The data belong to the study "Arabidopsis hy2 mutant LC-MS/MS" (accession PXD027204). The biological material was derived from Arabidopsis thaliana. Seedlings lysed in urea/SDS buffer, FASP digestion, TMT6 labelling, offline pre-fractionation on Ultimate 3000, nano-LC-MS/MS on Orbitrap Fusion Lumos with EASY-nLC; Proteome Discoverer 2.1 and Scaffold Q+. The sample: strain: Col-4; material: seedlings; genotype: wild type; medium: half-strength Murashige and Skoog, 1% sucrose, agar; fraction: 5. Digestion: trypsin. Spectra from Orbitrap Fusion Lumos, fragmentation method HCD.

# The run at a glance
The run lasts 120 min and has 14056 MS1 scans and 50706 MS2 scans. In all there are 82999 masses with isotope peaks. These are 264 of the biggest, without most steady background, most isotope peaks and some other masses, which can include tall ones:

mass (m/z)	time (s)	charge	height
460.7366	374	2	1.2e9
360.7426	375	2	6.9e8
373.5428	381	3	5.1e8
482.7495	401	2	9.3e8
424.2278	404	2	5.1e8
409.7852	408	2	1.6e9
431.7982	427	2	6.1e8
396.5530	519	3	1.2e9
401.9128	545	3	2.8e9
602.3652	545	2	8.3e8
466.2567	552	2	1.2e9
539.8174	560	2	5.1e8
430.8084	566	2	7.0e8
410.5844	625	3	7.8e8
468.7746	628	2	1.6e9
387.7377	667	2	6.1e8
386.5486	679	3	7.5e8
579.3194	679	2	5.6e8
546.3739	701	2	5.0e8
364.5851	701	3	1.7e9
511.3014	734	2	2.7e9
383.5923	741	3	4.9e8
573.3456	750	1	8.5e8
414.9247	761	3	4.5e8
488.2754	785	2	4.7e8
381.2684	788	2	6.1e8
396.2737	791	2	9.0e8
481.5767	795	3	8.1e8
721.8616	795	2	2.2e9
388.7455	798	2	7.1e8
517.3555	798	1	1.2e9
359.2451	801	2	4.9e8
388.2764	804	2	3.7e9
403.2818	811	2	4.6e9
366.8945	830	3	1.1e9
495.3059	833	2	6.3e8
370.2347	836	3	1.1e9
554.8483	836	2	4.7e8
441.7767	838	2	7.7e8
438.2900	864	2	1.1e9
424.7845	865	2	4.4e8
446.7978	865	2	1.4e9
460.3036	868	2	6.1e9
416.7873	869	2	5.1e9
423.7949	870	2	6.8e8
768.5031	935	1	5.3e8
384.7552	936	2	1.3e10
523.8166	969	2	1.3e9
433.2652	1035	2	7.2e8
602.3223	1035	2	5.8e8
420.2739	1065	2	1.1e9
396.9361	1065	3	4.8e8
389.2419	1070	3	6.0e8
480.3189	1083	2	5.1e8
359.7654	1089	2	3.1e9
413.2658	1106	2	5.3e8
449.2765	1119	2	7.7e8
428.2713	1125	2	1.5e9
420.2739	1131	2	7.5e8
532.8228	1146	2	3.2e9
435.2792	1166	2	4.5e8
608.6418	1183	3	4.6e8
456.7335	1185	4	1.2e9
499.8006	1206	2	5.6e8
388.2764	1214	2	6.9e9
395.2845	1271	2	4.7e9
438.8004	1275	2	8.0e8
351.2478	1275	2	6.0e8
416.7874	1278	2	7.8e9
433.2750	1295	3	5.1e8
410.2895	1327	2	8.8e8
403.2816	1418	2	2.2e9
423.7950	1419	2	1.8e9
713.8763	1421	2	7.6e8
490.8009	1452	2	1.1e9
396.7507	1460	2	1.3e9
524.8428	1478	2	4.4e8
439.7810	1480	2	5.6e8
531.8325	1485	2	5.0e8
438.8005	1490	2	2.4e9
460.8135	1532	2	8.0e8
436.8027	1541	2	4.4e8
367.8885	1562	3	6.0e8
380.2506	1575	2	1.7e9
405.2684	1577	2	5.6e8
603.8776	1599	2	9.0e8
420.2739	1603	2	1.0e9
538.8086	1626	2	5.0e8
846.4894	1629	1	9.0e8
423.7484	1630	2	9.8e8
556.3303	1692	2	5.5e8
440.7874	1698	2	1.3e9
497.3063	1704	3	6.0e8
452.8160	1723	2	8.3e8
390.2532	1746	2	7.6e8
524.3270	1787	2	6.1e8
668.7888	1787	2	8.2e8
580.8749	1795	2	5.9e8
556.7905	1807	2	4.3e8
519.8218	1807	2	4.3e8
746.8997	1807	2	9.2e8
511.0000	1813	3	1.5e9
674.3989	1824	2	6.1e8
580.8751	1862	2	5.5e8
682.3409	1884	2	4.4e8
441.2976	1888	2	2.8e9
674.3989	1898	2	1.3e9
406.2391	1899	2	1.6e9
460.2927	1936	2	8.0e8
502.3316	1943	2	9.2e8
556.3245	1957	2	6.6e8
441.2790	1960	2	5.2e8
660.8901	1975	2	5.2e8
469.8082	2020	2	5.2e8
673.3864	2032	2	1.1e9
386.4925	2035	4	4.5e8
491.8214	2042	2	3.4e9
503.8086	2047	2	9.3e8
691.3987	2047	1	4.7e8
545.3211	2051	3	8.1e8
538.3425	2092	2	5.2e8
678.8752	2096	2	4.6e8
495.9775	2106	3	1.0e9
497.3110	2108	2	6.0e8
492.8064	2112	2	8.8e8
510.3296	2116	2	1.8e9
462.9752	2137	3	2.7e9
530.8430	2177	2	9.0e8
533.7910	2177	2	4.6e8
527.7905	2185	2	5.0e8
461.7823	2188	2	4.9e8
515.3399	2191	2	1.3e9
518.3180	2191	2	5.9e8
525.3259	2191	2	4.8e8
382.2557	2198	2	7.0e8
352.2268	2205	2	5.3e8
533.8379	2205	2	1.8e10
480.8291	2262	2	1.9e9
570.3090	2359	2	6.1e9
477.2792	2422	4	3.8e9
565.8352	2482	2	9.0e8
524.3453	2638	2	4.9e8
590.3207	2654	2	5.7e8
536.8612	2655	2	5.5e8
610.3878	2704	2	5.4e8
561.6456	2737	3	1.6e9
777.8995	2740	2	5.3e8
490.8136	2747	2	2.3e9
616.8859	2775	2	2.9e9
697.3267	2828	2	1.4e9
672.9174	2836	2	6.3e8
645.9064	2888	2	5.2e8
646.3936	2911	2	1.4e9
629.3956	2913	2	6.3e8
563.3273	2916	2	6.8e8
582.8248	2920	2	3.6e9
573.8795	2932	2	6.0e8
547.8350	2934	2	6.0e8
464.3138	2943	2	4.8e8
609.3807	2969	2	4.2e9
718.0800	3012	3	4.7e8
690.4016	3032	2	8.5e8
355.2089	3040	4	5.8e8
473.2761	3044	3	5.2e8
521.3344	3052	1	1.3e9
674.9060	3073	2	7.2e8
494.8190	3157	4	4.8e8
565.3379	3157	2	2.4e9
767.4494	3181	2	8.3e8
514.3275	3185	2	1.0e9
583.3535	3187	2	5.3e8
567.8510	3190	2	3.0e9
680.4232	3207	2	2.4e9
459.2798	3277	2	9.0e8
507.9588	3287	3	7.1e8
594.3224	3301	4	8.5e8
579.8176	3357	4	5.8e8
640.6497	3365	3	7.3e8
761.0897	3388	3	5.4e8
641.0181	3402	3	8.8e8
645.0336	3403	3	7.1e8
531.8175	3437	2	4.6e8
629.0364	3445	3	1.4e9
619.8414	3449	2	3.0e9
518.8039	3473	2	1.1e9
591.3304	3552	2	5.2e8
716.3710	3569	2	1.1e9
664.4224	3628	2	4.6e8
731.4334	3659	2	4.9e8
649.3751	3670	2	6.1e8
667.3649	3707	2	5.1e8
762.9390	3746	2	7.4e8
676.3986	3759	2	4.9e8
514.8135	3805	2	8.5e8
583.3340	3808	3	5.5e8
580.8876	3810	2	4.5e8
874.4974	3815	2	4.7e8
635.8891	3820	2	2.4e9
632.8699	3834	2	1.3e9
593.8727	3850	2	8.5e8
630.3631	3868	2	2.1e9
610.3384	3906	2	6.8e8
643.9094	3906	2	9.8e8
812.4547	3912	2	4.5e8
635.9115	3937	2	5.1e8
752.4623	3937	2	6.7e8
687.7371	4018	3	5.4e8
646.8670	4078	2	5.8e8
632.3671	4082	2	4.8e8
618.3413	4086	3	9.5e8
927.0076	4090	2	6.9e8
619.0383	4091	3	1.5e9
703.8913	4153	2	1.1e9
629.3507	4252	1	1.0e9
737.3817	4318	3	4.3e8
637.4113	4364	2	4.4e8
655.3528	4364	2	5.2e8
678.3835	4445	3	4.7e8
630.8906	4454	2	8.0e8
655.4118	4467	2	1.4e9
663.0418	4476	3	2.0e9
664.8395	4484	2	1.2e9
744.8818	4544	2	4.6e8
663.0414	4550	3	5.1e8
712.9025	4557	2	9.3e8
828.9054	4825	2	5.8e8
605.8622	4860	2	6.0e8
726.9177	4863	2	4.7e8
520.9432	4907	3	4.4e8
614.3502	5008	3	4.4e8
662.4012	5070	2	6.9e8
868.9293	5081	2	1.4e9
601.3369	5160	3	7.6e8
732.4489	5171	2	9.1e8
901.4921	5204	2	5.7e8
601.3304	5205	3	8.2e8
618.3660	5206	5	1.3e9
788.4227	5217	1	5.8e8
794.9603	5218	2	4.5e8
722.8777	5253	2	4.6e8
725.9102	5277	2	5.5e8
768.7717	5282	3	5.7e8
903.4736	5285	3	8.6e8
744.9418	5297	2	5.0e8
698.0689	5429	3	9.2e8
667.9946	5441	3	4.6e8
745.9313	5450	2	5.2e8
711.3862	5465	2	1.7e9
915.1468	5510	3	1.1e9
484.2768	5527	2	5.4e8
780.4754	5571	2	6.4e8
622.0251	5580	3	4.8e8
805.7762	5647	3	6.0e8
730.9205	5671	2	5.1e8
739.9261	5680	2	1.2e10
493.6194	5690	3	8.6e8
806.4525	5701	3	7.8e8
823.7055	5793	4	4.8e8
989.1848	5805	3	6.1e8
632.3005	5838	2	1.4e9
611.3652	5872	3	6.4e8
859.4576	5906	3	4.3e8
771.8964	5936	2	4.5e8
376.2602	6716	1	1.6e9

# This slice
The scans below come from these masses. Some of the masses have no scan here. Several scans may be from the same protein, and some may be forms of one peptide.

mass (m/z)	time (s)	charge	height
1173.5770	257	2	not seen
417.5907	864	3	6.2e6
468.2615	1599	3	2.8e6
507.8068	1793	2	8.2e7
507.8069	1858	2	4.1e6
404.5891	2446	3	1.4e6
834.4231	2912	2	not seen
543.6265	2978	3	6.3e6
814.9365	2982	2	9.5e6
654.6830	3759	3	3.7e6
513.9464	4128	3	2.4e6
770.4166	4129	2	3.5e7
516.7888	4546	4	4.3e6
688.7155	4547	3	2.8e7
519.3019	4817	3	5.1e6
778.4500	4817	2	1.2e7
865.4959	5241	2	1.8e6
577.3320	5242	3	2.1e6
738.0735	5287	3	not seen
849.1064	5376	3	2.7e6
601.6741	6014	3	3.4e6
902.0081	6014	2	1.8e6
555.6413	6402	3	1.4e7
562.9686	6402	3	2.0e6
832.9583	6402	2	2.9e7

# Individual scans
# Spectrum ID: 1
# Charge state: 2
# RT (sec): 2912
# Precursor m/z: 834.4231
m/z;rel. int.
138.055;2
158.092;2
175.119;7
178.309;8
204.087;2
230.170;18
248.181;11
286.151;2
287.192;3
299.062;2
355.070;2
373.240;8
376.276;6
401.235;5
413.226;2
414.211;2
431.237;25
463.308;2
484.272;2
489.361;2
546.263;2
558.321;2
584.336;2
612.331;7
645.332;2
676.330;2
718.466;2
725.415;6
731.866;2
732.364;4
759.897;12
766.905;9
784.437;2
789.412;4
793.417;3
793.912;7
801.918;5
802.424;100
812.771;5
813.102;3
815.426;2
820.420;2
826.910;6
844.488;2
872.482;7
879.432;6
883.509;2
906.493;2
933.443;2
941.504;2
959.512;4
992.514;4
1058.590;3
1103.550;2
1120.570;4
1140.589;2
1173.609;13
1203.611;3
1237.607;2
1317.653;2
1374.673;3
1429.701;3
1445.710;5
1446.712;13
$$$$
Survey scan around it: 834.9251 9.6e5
Peak annotations:
175.119 → y1
431.237 → y3
546.263 → y4
645.332 → y5
732.364 → y6
879.432 → y7
992.514 → y8
1120.570 → y9
287.192 → b1
401.235 → b2
676.330 → b4
789.412 → b5
1237.607 → b9
158.092 → y1-NH3
286.151 → y2-NH3
413.226 → y3-H2O
414.211 → y3-NH3
1103.550 → y9-NH3
1203.611 → y10-CH4SO
1317.653 → y11-CH4SO
484.272 → b3-CH4SO
612.331 → b4-CH4SO
725.415 → b5-CH4SO
872.482 → b6-CH4SO
959.512 → b7-CH4SO
1058.590 → b8-CH4SO
1173.609 → b9-CH4SO
373.240 → a2
802.424 → p-CH4SO^2
230.170 → cleaved tag
Top candidate: [+229.1629]-GNM[+15.9949]QLFSVDQQR, probability 99%
Protein: Clathrin heavy chain 1 (CHC1, Q0WNJ6) (or a close relative)

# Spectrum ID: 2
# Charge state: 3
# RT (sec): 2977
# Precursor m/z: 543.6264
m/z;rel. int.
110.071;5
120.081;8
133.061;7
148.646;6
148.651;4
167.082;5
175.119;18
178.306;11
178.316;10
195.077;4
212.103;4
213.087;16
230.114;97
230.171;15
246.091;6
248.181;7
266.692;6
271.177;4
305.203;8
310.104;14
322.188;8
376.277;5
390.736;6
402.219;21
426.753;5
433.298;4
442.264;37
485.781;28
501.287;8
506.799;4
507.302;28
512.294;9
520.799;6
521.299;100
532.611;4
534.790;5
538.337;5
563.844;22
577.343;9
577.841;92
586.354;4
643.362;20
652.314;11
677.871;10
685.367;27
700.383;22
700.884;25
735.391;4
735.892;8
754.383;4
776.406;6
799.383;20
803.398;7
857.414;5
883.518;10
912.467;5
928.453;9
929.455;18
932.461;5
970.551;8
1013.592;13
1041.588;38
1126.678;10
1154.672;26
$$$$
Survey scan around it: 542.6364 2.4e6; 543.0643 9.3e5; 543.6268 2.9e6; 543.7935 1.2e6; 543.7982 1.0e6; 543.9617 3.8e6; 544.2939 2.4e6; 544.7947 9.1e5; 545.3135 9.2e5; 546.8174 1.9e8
Peak annotations:
133.061 → y1
230.114 → y2
883.518 → b6
442.264 → b6^2
970.551 → b7
485.781 → b7^2
1041.588 → b8
521.299 → b8^2
1154.672 → b9
577.841 → b9^2
643.362 → b10^2
700.383 → b11^2
212.103 → y2-H2O
213.087 → y2-NH3
512.294 → b8-H2O^2
1013.592 → a8
1126.678 → a9
246.091 → int(MN)
230.171 → cleaved tag
700.884 → b11^2 13C
Top candidate: [+229.1629]-RPITADSALMNPN, probability 99%
Protein: Clathrin heavy chain 1 (CHC1, Q0WNJ6) (or a close relative)

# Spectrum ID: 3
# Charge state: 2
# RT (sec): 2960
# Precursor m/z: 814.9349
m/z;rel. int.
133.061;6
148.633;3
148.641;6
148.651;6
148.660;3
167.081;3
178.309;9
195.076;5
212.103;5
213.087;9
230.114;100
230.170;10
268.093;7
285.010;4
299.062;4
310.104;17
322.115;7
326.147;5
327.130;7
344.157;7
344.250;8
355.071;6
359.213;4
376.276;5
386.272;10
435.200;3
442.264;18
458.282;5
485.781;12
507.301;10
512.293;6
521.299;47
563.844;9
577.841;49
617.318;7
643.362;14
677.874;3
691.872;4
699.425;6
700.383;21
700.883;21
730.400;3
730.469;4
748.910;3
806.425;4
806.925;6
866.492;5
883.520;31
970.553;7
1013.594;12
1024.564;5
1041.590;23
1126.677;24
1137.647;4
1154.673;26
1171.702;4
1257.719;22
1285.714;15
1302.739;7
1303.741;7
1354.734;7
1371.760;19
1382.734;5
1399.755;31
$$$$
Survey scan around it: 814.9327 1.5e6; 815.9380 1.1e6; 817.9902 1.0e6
Same neutral mass as scan 2, at another charge and at about the same time. Shared peaks include that scan's b8, b8^2, b9, b9^2, b10^2, b11^2, y1 and y2.
Peak annotations:
133.061 → y1
230.114 → y2
344.157 → y3
386.272 → b1
883.520 → b6
442.264 → b6^2
970.553 → b7
485.781 → b7^2
1041.590 → b8
521.299 → b8^2
1154.673 → b9
577.841 → b9^2
1285.714 → b10
643.362 → b10^2
1399.755 → b11
700.383 → b11^2
748.910 → b12^2
212.103 → y2-H2O
213.087 → y2-NH3
326.147 → y3-H2O
327.130 → y3-NH3
866.492 → b6-NH3
1024.564 → b8-NH3
512.293 → b8-H2O^2
1137.647 → b9-NH3
1382.734 → b11-NH3
691.872 → b11-NH3^2
1013.594 → a8
1126.677 → a9
1257.719 → a10
1371.760 → a11
806.425 → p-NH3^2
230.170 → cleaved tag
700.883 → b11^2 13C
806.925 → p-NH3^2 13C
Top candidate: [+229.1629]-RPITADSALMNPN, probability 99%
Protein: Clathrin heavy chain 1 (CHC1, Q0WNJ6) (or a close relative)

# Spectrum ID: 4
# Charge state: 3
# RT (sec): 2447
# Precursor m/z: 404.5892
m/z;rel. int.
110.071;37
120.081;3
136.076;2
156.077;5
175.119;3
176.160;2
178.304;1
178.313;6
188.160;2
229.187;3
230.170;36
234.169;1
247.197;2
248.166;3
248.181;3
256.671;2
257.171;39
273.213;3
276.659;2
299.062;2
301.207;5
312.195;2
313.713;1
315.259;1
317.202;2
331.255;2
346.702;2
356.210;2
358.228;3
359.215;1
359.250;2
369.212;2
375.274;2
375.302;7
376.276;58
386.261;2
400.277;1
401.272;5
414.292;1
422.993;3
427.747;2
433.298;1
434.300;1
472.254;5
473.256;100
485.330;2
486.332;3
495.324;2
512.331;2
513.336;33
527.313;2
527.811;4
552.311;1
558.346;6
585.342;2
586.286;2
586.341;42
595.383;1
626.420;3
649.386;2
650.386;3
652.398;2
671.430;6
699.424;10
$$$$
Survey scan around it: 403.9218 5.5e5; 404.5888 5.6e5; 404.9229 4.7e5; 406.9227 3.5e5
Peak annotations:
376.276 → y1
513.336 → y2
257.171 → y2^2
626.420 → y3
313.713 → y3^2
301.207 → b1
358.228 → b2
473.256 → b3
586.341 → b4
699.424 → b5
359.250 → y1-NH3
495.324 → y2-H2O
273.213 → a1
558.346 → a4
671.430 → a5
110.071 → Imm-H
230.170 → cleaved tag
Top candidate: [+229.1629]-AGDLLHK[+229.1629], probability 99%
Protein: Jacalin-related lectin 34 (JAL34, O04310)

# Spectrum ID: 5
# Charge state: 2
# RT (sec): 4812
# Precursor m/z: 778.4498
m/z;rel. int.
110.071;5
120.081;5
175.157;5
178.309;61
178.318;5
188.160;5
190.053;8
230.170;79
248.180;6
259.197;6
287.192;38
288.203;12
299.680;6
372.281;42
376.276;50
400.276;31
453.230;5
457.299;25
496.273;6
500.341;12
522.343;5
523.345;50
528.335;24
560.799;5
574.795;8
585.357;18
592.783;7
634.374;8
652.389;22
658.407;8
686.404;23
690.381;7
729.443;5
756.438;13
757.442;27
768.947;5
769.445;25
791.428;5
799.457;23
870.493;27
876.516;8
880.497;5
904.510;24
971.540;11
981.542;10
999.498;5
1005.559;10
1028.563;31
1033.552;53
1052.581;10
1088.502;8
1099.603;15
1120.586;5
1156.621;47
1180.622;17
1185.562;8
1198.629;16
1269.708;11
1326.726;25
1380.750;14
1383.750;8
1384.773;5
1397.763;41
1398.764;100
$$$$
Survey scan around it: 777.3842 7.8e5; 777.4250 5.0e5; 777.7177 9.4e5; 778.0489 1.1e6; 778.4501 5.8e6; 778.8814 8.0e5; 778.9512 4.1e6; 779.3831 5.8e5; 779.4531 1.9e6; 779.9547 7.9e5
Peak annotations:
376.276 → y1
523.345 → y2
652.389 → y3
799.457 → y4
870.493 → y5
971.540 → y6
1028.563 → y7
1099.603 → y8
1156.621 → y9
1269.708 → y10
287.192 → b1
400.276 → b2
457.299 → b3
528.335 → b4
585.357 → b5
686.404 → b6
757.442 → b7
904.510 → b8
1033.552 → b9
1180.622 → b10
634.374 → y3-H2O
259.197 → a1
372.281 → a2
500.341 → a4
658.407 → a6
729.443 → a7
876.516 → a8
1005.559 → a9
769.445 → p-H2O^2
120.081 → Imm-F
230.170 → cleaved tag
Top candidate: [+229.1629]-GIGAGTAFEFK[+229.1629], probability 99%
Protein: Jacalin-related lectin 34 (JAL34, O04310)

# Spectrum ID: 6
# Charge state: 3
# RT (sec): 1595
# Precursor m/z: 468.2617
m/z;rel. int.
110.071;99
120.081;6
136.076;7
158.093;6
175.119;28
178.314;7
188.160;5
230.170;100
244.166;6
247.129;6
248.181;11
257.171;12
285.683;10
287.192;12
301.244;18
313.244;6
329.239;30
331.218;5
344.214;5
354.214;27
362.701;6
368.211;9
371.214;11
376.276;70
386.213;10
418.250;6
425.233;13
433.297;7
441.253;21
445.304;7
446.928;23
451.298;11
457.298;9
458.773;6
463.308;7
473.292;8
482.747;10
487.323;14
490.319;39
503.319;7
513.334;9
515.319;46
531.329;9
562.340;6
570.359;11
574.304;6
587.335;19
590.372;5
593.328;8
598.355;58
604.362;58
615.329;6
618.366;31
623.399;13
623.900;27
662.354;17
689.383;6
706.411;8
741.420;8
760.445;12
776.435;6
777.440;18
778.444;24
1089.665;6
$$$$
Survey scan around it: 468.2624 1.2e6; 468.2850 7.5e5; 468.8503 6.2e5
Peak annotations:
376.276 → y1
490.319 → y2
604.362 → y3
741.420 → y4
371.214 → y4^2
329.239 → b1
515.319 → b2
662.354 → b3
473.292 → y2-NH3
587.335 → y3-NH3
362.701 → y4-NH3^2
598.355 → b3-CH4SO
301.244 → a1
487.323 → a2
446.928 → p-CH4SO^3
110.071 → Imm-H
230.170 → cleaved tag
Top candidate: [+229.1629]-VWM[+15.9949]HNNK[+229.1629], probability 99%
Protein: Zinc-finger homeodomain protein 9 (ZHD9, Q9LHF0) (or a close relative)

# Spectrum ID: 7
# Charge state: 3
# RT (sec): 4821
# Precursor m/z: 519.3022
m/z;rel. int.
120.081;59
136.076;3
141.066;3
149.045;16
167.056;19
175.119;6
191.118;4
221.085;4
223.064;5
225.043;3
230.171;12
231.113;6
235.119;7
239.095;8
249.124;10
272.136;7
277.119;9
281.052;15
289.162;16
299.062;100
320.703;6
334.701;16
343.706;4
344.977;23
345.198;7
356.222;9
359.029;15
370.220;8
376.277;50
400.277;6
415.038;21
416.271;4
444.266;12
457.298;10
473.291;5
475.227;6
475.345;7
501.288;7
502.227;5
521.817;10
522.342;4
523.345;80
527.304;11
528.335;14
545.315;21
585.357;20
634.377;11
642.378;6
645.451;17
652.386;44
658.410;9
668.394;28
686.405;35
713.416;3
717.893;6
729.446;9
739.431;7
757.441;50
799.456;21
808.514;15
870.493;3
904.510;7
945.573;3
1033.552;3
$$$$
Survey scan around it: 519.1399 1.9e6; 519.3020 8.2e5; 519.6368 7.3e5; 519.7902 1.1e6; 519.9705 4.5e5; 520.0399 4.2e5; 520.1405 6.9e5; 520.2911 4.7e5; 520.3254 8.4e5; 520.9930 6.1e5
Same neutral mass as scan 5, at another charge and at about the same time. Shared peaks include that scan's b7, b8, b9, y1, y2, y3, y4 and y5.
Peak annotations:
376.277 → y1
523.345 → y2
652.386 → y3
799.456 → y4
870.493 → y5
400.277 → b2
457.298 → b3
528.335 → b4
585.357 → b5
686.405 → b6
757.441 → b7
904.510 → b8
1033.552 → b9
634.377 → y3-H2O
668.394 → b6-H2O
739.431 → b7-H2O
658.410 → a6
729.446 → a7
249.124 → int(FE-CO)
277.119 → int(FE)
120.081 → Imm-F
230.171 → cleaved tag
Top candidate: [+229.1629]-GIGAGTAFEFK[+229.1629], probability 99%
Protein: Jacalin-related lectin 34 (JAL34, O04310)

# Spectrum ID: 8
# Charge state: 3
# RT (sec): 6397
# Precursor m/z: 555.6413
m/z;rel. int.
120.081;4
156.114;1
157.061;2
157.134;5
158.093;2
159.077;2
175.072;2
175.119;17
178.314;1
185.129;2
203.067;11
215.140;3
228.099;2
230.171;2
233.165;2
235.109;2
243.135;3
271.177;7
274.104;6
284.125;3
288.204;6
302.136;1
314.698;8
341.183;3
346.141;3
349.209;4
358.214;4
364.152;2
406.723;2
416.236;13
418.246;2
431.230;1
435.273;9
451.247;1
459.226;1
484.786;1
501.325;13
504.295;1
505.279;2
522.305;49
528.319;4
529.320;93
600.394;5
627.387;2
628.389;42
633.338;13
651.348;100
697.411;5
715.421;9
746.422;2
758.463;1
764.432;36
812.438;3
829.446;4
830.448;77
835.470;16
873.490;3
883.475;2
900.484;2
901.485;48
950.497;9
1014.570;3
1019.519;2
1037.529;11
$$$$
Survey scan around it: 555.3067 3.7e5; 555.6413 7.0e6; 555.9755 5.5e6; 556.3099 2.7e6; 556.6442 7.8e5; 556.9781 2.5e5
Peak annotations:
175.119 → y1
288.204 → y2
435.273 → y3
522.305 → y4
651.348 → y5
764.432 → y6
835.470 → y7
950.497 → y8
1037.529 → y9
416.236 → b2
529.320 → b3
628.389 → b4
715.421 → b5
830.448 → b6
901.485 → b7
1014.570 → b8
158.093 → y1-NH3
271.177 → y2-NH3
418.246 → y3-NH3
504.295 → y4-H2O
505.279 → y4-NH3
633.338 → y5-H2O
746.422 → y6-H2O
1019.519 → y9-H2O
697.411 → b5-H2O
812.438 → b6-H2O
883.475 → b7-H2O
501.325 → a3
600.394 → a4
873.490 → a7
157.134 → int(AI-CO)
175.072 → int(SD-CO)
185.129 → int(AI)
203.067 → int(SD)
215.140 → int(IE-CO)
235.109 → int(SF)
243.135 → int(IE)
274.104 → int(SDA)
284.125 → int(VSD-H2O)
302.136 → int(VSD)
346.141 → int(ESF-H2O)
364.152 → int(ESF)
120.081 → Imm-F
230.171 → cleaved tag
Top candidate: [+229.1629]-EGLVSDAIESFIR, probability 99%
Protein: Clathrin heavy chain 1 (CHC1, Q0WNJ6) (or a close relative)

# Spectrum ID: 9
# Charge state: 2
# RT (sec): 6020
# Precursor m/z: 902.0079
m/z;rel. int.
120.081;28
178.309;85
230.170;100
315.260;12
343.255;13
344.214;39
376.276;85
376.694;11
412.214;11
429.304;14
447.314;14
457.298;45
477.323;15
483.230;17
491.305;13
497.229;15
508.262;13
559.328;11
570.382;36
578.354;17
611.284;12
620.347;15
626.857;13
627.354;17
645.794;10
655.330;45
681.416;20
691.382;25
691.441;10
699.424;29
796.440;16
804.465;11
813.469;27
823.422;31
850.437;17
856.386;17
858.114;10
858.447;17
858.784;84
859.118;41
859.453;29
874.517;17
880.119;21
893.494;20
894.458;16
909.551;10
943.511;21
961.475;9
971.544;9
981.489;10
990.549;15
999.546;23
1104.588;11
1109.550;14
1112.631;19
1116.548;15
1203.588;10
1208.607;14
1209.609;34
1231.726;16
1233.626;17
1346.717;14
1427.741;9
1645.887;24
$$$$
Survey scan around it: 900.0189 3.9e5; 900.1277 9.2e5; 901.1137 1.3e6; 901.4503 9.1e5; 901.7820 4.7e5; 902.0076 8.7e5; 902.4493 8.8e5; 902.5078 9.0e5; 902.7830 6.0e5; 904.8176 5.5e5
Peak annotations:
376.276 → y1
491.305 → y2
620.347 → y3
691.382 → y4
804.465 → y5
990.549 → y6
1104.588 → y7
1233.626 → y8
1346.717 → y9
344.214 → b1
457.298 → b2
570.382 → b3
699.424 → b4
813.469 → b5
999.546 → b6
1112.631 → b7
1427.741 → b10
681.416 → b4-H2O
796.440 → b5-NH3
429.304 → a2
893.494 → p-NH3^2
230.170 → cleaved tag
Top candidate: [+229.1629]-NLLENWLAEDK[+229.1629], probability 99%
Protein: Clathrin heavy chain 1 (CHC1, Q0WNJ6) (or a close relative)
Probable co-eluting peptide: [+229.1629]-LDTPNATM[+15.9949]NPDAVLVQSLMAK[+229.1629]/3 at m/z 901.82, with y2 447.314, b3 559.328, y3 578.354, y4 691.441, b9 1203.588

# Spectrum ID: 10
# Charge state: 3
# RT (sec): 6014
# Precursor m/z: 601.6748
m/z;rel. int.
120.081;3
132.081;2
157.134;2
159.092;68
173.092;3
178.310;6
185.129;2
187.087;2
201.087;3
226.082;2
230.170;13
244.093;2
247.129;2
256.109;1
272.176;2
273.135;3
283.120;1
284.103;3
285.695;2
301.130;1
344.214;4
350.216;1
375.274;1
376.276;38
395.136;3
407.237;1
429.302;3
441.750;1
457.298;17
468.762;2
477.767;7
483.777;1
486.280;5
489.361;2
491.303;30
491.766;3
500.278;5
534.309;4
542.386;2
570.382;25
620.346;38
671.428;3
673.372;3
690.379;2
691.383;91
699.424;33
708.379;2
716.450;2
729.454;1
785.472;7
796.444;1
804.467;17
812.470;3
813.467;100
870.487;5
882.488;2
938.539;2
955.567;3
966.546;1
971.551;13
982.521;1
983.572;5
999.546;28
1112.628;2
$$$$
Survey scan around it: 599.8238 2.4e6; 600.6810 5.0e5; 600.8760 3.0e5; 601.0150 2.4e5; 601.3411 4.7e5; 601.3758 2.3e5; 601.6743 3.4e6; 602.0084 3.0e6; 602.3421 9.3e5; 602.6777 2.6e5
The same neutral mass as scan 9, at another charge and at about the same time. Recurring here: scan 9's b5, b6, b7, y1, y2, y3, y4 and y5.
Peak annotations:
376.276 → y1
491.303 → y2
620.346 → y3
691.383 → y4
804.467 → y5
344.214 → b1
457.298 → b2
570.382 → b3
699.424 → b4
813.467 → b5
999.546 → b6
1112.628 → b7
673.372 → y4-H2O
796.444 → b5-NH3
982.521 → b6-NH3
429.302 → a2
542.386 → a3
671.428 → a4
785.472 → a5
971.551 → a6
157.134 → int(LA-CO)
173.092 → int(AE-CO)
185.129 → int(LA)
201.087 → int(AE)
226.082 → int(EN-H2O)
244.093 → int(EN)
273.135 → int(NW-CO)
301.130 → int(NW)
159.092 → Imm-W
230.170 → cleaved tag
Top candidate: [+229.1629]-NLLENWLAEDK[+229.1629], probability 99%
Protein: Clathrin heavy chain 1 (CHC1, Q0WNJ6) (or a close relative)

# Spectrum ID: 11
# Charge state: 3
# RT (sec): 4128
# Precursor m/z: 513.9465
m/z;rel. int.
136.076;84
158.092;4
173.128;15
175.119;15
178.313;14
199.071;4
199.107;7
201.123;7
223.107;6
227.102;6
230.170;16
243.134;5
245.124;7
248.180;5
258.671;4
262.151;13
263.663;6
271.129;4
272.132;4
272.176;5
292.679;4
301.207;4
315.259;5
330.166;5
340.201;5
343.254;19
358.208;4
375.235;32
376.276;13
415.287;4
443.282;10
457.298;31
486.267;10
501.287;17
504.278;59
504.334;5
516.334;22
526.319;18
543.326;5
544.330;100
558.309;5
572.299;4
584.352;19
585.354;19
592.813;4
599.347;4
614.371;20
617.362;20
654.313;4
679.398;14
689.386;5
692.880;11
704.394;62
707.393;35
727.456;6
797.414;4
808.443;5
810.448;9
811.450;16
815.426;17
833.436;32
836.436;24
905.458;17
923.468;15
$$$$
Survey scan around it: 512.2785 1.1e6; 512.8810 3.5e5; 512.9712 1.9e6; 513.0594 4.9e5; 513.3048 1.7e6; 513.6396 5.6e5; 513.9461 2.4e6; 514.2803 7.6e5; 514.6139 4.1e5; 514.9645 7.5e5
Peak annotations:
175.119 → y1
262.151 → y2
375.235 → y3
504.278 → y4
617.362 → y5
704.394 → y6
833.436 → y7
343.254 → b1
457.298 → b2
544.330 → b3
707.393 → b4
836.436 → b5
923.468 → b6
158.092 → y1-NH3
245.124 → y2-NH3
358.208 → y3-NH3
486.267 → y4-H2O
599.347 → y5-H2O
815.426 → y7-H2O
526.319 → b3-H2O
689.386 → b4-H2O
905.458 → b6-H2O
315.259 → a1
516.334 → a3
679.398 → a4
808.443 → a5
173.128 → int(SL-CO)
201.123 → int(SL)
243.134 → int(LE)
330.166 → int(ESL)
136.076 → Imm-Y
230.170 → cleaved tag
Top candidate: [+229.1629]-LNSYESLELSR, probability 99%
Protein: Clathrin heavy chain 1 (CHC1, Q0WNJ6) (or a close relative)
Probable co-eluting peptide: [+229.1629]-AAELLPEPALQR/3 at m/z 512.97, with b3 501.287, y5 584.352, b4 614.371, b5 727.456, y7 810.448

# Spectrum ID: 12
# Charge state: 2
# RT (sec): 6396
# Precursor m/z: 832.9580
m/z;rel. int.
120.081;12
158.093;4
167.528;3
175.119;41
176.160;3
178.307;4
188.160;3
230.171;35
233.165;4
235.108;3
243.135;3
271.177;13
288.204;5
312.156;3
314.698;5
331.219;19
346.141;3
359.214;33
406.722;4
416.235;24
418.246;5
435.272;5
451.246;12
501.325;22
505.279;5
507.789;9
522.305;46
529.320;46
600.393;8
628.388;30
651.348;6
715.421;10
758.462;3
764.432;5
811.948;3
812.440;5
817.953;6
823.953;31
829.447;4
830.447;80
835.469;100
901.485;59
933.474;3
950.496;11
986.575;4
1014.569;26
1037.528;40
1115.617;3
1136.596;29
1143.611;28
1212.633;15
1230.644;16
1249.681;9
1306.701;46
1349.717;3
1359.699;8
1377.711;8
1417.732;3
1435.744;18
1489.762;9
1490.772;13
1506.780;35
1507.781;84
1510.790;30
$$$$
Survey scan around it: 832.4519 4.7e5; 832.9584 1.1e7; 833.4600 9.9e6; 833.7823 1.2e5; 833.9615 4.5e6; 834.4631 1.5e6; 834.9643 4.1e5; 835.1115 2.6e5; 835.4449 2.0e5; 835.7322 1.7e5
The same neutral mass as scan 8, in a different charge state and at about the same time. Shared peaks include scan 8's y2, y3, y4, y5, y6, y7, y8 and y9.
Peak annotations:
175.119 → y1
288.204 → y2
435.272 → y3
522.305 → y4
651.348 → y5
764.432 → y6
835.469 → y7
950.496 → y8
1037.528 → y9
1136.596 → y10
1249.681 → y11
1306.701 → y12
359.214 → b1
416.235 → b2
529.320 → b3
628.388 → b4
715.421 → b5
830.447 → b6
901.485 → b7
1014.569 → b8
1143.611 → b9
1230.644 → b10
1377.711 → b11
158.093 → y1-NH3
271.177 → y2-NH3
418.246 → y3-NH3
505.279 → y4-NH3
933.474 → y8-NH3
812.440 → b6-H2O
1212.633 → b10-H2O
1359.699 → b11-H2O
331.219 → a1
501.325 → a3
600.393 → a4
986.575 → a8
1115.617 → a9
1349.717 → a11
823.953 → p-H2O^2
235.108 → int(SF)
243.135 → int(IE)
120.081 → Imm-F
230.171 → cleaved tag
Top candidate: [+229.1629]-EGLVSDAIESFIR, probability 99%
Protein: Clathrin heavy chain 1 (CHC1, Q0WNJ6) (or a close relative)

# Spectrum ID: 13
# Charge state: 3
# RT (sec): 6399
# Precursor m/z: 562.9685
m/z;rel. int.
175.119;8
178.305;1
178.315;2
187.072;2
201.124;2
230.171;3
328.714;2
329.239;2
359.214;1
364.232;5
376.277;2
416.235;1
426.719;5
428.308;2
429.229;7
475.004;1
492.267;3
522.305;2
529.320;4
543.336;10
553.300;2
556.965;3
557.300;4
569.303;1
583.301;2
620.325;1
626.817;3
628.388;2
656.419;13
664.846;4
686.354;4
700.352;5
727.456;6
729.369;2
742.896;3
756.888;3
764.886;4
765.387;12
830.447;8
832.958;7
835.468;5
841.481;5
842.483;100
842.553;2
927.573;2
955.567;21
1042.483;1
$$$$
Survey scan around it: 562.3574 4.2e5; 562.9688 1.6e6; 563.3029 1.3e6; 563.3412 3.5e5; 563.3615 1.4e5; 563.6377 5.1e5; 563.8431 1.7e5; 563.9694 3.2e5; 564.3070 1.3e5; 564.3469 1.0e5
Peak annotations:
175.119 → y1
522.305 → y4
835.468 → y7
664.846 → y12^2
359.214 → b1
416.235 → b2
529.320 → b3
628.388 → b4
1042.483 → y9-NH3
556.965 → p-H2O^3
230.171 → cleaved tag
557.300 → p-H2O^3 13C
Top candidate: [+229.1629]-EGLVSDAIESFIR, carrying a sodium ion in place of a proton (+21.982 Da) at an undetermined site, probability 40%
Protein: Clathrin heavy chain 1 (CHC1, Q0WNJ6) (or a close relative), if the peptide is right

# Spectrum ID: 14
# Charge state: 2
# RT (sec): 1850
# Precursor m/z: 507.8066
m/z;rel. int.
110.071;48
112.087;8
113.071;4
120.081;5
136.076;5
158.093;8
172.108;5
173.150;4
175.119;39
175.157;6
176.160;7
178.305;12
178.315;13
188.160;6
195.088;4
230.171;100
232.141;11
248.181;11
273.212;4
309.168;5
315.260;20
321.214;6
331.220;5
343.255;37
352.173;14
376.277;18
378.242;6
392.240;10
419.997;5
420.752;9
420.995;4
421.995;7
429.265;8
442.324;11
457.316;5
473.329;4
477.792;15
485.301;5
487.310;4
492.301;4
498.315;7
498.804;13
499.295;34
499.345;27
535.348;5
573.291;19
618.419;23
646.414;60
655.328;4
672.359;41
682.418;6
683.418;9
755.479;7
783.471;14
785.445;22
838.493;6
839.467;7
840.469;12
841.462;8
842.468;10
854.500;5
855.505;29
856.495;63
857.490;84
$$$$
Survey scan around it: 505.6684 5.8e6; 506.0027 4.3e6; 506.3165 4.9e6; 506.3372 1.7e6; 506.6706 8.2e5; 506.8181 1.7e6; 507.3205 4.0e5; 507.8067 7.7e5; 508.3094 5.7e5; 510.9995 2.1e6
Peak annotations:
175.119 → y1
232.141 → y2
573.291 → y5
672.359 → y6
343.255 → b1
442.324 → b2
499.345 → b3
646.414 → b4
783.471 → b5
392.240 → b5^2
420.752 → b6^2
158.093 → y1-NH3
352.173 → y3-NH3
655.328 → y6-NH3
315.260 → a1
618.419 → a4
755.479 → a5
498.804 → p-H2O^2
499.295 → p-NH3^2
195.088 → int(HG)
110.071 → Imm-H
112.087 → Imm-R-NH3
120.081 → Imm-F
230.171 → cleaved tag
Top candidate: [+229.1629]-IVGFHGR, probability 60% / [+229.1629]-LVGFHGR, probability 35%
Leucine and isoleucine cannot be told apart here.
Protein: Jacalin-related lectin 34 (JAL34, O04310) (or a close relative)

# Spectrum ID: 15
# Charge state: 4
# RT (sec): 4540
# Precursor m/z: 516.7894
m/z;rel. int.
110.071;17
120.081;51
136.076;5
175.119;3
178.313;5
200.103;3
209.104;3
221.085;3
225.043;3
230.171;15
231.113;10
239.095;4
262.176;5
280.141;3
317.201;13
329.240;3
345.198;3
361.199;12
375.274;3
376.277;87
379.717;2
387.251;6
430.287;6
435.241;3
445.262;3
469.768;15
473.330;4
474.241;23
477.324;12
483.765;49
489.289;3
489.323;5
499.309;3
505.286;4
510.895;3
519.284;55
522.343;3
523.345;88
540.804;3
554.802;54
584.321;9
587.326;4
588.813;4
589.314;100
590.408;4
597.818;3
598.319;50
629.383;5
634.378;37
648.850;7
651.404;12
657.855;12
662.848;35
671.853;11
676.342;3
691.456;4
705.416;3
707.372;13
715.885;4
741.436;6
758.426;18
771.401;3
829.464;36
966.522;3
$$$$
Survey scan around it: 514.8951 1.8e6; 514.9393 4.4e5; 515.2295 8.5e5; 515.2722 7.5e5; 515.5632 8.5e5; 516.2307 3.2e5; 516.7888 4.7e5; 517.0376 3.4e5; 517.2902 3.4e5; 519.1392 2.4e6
Peak annotations:
376.277 → y1
523.345 → y2
262.176 → y2^2
651.404 → y3
317.201 → b1
445.262 → b2
629.383 → b4
758.426 → b5
829.464 → b6
966.522 → b7
483.765 → b7^2
519.284 → b8^2
554.802 → b9^2
598.319 → b10^2
671.853 → b11^2
707.372 → b12^2
771.401 → b13^2
634.378 → y3-NH3
705.416 → y4-NH3
469.768 → y6-H2O^2
505.286 → y7-H2O^2
540.804 → y8-H2O^2
589.314 → b10-H2O^2
662.848 → b11-H2O^2
200.103 → int(QA)
209.104 → int(AH)
280.141 → int(AHA)
110.071 → Imm-H
120.081 → Imm-F
230.171 → cleaved tag
Top candidate: [+229.1629]-SQALEAHAASFAQFK[+229.1629], probability 99%
Protein: Clathrin heavy chain 1 (CHC1, Q0WNJ6) (or a close relative)

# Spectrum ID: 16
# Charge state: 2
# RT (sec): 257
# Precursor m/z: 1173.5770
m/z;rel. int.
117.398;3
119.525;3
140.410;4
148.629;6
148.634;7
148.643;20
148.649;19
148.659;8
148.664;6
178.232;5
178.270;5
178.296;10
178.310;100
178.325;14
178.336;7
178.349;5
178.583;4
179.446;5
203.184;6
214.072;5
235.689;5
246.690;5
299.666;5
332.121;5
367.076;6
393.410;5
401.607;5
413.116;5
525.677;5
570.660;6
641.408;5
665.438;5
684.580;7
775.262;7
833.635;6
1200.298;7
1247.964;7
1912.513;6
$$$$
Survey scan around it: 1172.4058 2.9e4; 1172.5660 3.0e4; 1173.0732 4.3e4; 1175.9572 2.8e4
Peak annotations: none made
Top candidate: unidentified

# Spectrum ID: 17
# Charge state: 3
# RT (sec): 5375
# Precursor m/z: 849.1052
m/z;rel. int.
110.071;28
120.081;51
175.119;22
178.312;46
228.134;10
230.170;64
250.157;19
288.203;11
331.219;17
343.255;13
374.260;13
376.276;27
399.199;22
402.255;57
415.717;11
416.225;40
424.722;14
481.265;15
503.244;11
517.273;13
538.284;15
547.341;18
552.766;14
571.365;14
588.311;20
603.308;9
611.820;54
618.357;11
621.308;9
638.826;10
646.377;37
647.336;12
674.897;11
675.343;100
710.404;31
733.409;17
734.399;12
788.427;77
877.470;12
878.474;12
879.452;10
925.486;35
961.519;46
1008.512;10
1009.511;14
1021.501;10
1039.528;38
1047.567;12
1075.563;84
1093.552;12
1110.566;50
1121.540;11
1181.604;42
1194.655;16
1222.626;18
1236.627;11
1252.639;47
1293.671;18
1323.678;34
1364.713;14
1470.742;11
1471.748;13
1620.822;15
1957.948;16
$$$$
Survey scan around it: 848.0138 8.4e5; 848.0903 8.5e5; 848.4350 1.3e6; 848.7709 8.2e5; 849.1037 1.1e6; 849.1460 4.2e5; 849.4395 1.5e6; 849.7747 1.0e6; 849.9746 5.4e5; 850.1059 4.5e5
Peak annotations:
175.119 → y1
416.225 → y4
517.273 → y5
588.311 → y6
675.343 → y7
788.427 → y8
925.486 → y9
1039.528 → y10
1110.566 → y11
1181.604 → y12
1252.639 → y13
1323.678 → y14
1470.742 → y15
331.219 → b1
402.255 → b2
646.377 → b4
733.409 → b5
961.519 → b7
1075.563 → b8
1222.626 → b9
1293.671 → b10
1364.713 → b11
1620.822 → b14
879.452 → b15^2
399.199 → y4-NH3
374.260 → a2
1047.567 → a8
228.134 → int(LN)
110.071 → Imm-H
120.081 → Imm-F
230.170 → cleaved tag
1471.748 → y15 13C
Top candidate: [+229.1629]-TAPFSDLNFAAAANHLSATPGSR, probability 99%
Protein: Zinc-finger homeodomain protein 9 (ZHD9, Q9LHF0)

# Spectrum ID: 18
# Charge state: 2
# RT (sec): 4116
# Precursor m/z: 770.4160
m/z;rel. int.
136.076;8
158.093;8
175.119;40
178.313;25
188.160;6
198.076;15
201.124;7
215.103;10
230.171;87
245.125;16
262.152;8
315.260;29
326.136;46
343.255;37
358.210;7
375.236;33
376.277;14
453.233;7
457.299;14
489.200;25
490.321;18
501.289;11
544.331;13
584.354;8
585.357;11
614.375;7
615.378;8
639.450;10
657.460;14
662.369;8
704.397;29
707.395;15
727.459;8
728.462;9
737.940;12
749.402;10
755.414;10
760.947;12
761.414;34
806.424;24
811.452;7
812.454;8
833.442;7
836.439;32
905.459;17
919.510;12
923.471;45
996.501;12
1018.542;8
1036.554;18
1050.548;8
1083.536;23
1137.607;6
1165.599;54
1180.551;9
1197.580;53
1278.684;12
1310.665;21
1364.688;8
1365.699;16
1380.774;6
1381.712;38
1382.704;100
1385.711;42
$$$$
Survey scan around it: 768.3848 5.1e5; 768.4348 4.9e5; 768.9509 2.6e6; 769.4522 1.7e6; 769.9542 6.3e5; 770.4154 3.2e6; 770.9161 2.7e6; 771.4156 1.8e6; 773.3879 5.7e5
The same neutral mass as scan 11, in a different charge state and at about the same time. The peaks in common include that scan's b4, b5, b6, y1, y2, y3, y6 and y7.
Peak annotations:
175.119 → y1
262.152 → y2
375.236 → y3
704.397 → y6
833.442 → y7
996.501 → y8
1083.536 → y9
1197.580 → y10
343.255 → b1
457.299 → b2
544.331 → b3
707.395 → b4
836.439 → b5
923.471 → b6
1036.554 → b7
1165.599 → b8
1278.684 → b9
158.093 → y1-NH3
245.125 → y2-NH3
358.210 → y3-NH3
1180.551 → y10-NH3
905.459 → b6-H2O
1018.542 → b7-H2O
315.260 → a1
1137.607 → a8
761.414 → p-H2O^2
201.124 → int(SL)
136.076 → Imm-Y
230.171 → cleaved tag
Top candidate: [+229.1629]-LNSYESLELSR, probability 99%
Protein: Clathrin heavy chain 1 (CHC1, Q0WNJ6) (or a close relative)
Probable co-eluting peptide: [+229.1629]-AAELLPEPALQR/2 at m/z 768.95, with b3 501.289, y5 584.354, b4 614.375, b5 727.459

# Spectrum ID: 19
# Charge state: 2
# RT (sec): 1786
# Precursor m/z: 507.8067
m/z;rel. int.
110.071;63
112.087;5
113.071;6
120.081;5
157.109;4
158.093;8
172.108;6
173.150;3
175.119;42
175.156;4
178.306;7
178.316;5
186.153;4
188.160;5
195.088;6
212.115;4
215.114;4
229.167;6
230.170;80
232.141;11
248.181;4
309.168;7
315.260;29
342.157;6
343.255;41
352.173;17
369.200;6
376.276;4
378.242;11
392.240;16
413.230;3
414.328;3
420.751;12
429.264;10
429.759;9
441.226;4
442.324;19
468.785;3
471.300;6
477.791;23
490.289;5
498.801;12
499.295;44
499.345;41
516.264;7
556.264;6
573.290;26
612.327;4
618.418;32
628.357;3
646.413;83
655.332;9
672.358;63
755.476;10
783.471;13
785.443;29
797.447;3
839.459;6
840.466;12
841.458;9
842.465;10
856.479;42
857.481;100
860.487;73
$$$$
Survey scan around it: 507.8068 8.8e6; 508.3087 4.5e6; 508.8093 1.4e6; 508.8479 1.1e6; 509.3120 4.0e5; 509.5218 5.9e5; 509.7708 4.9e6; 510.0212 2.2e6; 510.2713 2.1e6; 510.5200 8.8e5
Peak annotations:
175.119 → y1
232.141 → y2
369.200 → y3
516.264 → y4
573.290 → y5
672.358 → y6
343.255 → b1
442.324 → b2
499.345 → b3
646.413 → b4
783.471 → b5
392.240 → b5^2
420.751 → b6^2
157.109 → y1-H2O
158.093 → y1-NH3
215.114 → y2-NH3
352.173 → y3-NH3
556.264 → y5-NH3
655.332 → y6-NH3
315.260 → a1
414.328 → a2
618.418 → a4
755.476 → a5
498.801 → p-H2O^2
499.295 → p-NH3^2
195.088 → int(HG)
342.157 → int(GFH)
441.226 → int(VGFH)
110.071 → Imm-H
112.087 → Imm-R-NH3
120.081 → Imm-F
230.170 → cleaved tag
Top candidate: [+229.1629]-IVGFHGR, probability 60% / [+229.1629]-LVGFHGR, probability 40%
Leucine and isoleucine cannot be told apart here.
Protein: Jacalin-related lectin 34 (JAL34, O04310) (or a close relative)

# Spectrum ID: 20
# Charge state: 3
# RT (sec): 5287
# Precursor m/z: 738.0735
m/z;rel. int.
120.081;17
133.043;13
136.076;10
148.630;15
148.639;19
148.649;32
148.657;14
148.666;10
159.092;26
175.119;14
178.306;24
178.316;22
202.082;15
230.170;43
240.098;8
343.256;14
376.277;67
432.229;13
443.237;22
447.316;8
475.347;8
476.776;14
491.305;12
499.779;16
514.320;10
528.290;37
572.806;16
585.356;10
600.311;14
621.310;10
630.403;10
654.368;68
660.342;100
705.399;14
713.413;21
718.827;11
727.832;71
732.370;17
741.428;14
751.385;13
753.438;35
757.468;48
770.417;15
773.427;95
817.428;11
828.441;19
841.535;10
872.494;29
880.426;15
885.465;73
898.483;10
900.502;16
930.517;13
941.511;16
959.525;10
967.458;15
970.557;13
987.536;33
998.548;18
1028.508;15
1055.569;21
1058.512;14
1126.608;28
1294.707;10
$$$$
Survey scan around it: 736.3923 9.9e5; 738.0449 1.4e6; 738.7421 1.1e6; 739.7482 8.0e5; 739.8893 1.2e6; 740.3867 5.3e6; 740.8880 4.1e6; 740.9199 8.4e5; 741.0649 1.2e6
Peak annotations:
376.277 → y1
491.305 → y2
654.368 → y3
753.438 → y4
900.502 → y5
987.536 → y6
514.320 → b3
585.356 → b4
713.413 → b5
828.441 → b6
885.465 → b7
998.548 → b8
1055.569 → b9
1126.608 → b10
1294.707 → b12-H2O
970.557 → a8
120.081 → Imm-F
136.076 → Imm-Y
230.170 → cleaved tag
Top candidate: [+229.1629]-VGQAQDGIGAVSFVYDK[+229.1629], probability 99%
Protein: Jacalin-related lectin 34 (JAL34, O04310)

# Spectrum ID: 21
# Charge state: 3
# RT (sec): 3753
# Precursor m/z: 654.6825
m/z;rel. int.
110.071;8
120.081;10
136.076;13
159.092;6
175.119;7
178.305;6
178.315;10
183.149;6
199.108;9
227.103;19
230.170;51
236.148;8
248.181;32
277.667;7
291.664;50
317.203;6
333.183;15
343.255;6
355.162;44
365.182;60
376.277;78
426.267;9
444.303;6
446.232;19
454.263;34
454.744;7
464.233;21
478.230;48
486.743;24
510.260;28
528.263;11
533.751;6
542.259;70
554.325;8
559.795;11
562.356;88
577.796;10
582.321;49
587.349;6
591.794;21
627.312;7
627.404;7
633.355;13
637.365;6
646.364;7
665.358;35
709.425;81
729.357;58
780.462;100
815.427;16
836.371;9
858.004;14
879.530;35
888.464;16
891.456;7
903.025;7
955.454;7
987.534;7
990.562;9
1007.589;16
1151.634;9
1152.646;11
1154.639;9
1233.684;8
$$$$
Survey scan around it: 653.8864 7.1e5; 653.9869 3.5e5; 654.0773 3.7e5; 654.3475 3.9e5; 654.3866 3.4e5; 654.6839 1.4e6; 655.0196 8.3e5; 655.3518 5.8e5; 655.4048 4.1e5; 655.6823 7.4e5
Peak annotations:
376.277 → y1
562.356 → y2
709.425 → y3
780.462 → y4
879.530 → y5
1007.589 → y6
1233.684 → y8
317.203 → b1
454.263 → b2
582.321 → b3
291.664 → b3^2
729.357 → b4
365.182 → b4^2
955.454 → b6
478.230 → b6^2
542.259 → b7^2
591.794 → b8^2
627.312 → b9^2
990.562 → y6-NH3
665.358 → b4-CH4SO
891.456 → b6-CH4SO
533.751 → b7-NH3^2
426.267 → a2
554.325 → a3
633.355 → p-CH4SO^3
199.108 → int(PE-CO)
227.103 → int(PE)
355.162 → int(PEQ)
110.071 → Imm-H
120.081 → Imm-F
159.092 → Imm-W
230.170 → cleaved tag
Top candidate: [+229.1629]-SHQM[+15.9949]PEQVAFWK[+229.1629], probability 99%
Protein: Clathrin heavy chain 1 (CHC1, Q0WNJ6)

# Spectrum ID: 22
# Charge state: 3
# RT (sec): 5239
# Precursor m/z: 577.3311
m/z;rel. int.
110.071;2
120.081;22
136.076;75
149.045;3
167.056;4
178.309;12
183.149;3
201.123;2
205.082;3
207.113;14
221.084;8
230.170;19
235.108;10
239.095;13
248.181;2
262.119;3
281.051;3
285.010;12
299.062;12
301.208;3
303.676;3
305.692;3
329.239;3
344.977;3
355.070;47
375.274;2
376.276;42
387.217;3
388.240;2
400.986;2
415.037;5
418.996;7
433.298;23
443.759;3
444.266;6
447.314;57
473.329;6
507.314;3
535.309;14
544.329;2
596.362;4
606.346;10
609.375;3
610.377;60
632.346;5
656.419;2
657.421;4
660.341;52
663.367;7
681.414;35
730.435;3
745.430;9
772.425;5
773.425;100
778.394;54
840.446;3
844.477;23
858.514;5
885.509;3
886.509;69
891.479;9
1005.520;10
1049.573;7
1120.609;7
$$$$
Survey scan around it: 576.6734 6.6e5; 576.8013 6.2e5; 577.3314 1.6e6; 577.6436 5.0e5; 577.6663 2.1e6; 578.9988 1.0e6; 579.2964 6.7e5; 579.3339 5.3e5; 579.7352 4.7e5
Peak annotations:
376.276 → y1
447.314 → y2
610.377 → y3
305.692 → y3^2
681.414 → y4
844.477 → y5
329.239 → b1
444.266 → b2
660.341 → b4
773.425 → b5
886.509 → b6
1049.573 → b7
1120.609 → b8
632.346 → a4
745.430 → a5
858.514 → a6
207.113 → int(YA-CO)
235.108 → int(YA)
136.076 → Imm-Y
230.170 → cleaved tag
Top candidate: [+229.1629]-VDSELIYAYAK[+229.1629], probability 99%
Protein: Clathrin heavy chain 1 (CHC1, Q0WNJ6) (or a close relative)

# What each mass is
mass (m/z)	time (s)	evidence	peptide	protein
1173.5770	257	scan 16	unassigned	-
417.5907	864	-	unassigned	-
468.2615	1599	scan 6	[+229.1629]-VWM[+15.9949]HNNK[+229.1629]	ZHD9 (or a close relative)
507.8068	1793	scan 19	[+229.1629]-IVGFHGR (I or L uncertain)	JAL34 (or a close relative)
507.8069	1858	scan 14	[+229.1629]-IVGFHGR (I or L uncertain)	JAL34 (or a close relative)
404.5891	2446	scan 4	[+229.1629]-AGDLLHK[+229.1629]	JAL34
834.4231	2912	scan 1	[+229.1629]-GNM[+15.9949]QLFSVDQQR	CHC1 (or a close relative)
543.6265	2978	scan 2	[+229.1629]-RPITADSALMNPN	CHC1 (or a close relative)
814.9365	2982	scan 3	[+229.1629]-RPITADSALMNPN	CHC1 (or a close relative)
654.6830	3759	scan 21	[+229.1629]-SHQM[+15.9949]PEQVAFWK[+229.1629]	CHC1
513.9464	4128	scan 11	[+229.1629]-LNSYESLELSR	CHC1 (or a close relative)
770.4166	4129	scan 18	[+229.1629]-LNSYESLELSR	CHC1 (or a close relative)
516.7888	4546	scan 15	[+229.1629]-SQALEAHAASFAQFK[+229.1629]	CHC1 (or a close relative)
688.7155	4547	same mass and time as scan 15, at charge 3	[+229.1629]-SQALEAHAASFAQFK[+229.1629]	CHC1 (or a close relative)
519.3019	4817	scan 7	[+229.1629]-GIGAGTAFEFK[+229.1629]	JAL34
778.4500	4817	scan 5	[+229.1629]-GIGAGTAFEFK[+229.1629]	JAL34
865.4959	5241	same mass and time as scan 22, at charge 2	[+229.1629]-VDSELIYAYAK[+229.1629]	CHC1 (or a close relative)
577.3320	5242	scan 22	[+229.1629]-VDSELIYAYAK[+229.1629]	CHC1 (or a close relative)
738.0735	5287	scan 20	[+229.1629]-VGQAQDGIGAVSFVYDK[+229.1629]	JAL34
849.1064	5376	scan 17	[+229.1629]-TAPFSDLNFAAAANHLSATPGSR	ZHD9
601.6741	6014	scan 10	[+229.1629]-NLLENWLAEDK[+229.1629]	CHC1 (or a close relative)
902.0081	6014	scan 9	[+229.1629]-NLLENWLAEDK[+229.1629]	CHC1 (or a close relative)
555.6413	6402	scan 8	[+229.1629]-EGLVSDAIESFIR	CHC1 (or a close relative)
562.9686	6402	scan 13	[+229.1629]-EGLVSDAIESFIR with a sodium ion in place of a proton (+21.982 Da); the site is not settled (only a guess)	CHC1 (or a close relative), if the peptide is right
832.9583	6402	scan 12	[+229.1629]-EGLVSDAIESFIR	CHC1 (or a close relative)

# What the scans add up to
- Scans 1, 2, 3, 8, 9, 10, 11, 12, 15, 18, 21 and 22: 8 peptides of Clathrin heavy chain 1 (CHC1, Q0WNJ6). These scans cover residues 64-76, 107-118, 189-215, 440-450, 459-469, 1132-1144 and 1183-1193 of its 1705 residues. 7 of the peptides could also come from a close relative. Scan 13 may belong here too.
- Scans 4, 5, 7, 14, 19 and 20: 4 peptides of Jacalin-related lectin 34 (JAL34, O04310). These scans cover residues 587-603, 666-676 and 682-695 of its 705 residues. 1 of the peptides could also come from a close relative.
- Scans 6 and 17: 2 peptides of Zinc-finger homeodomain protein 9 (ZHD9, Q9LHF0). These scans cover residues 170-192 and 242-248 of its 312 residues. 1 of the peptides could also come from a close relative.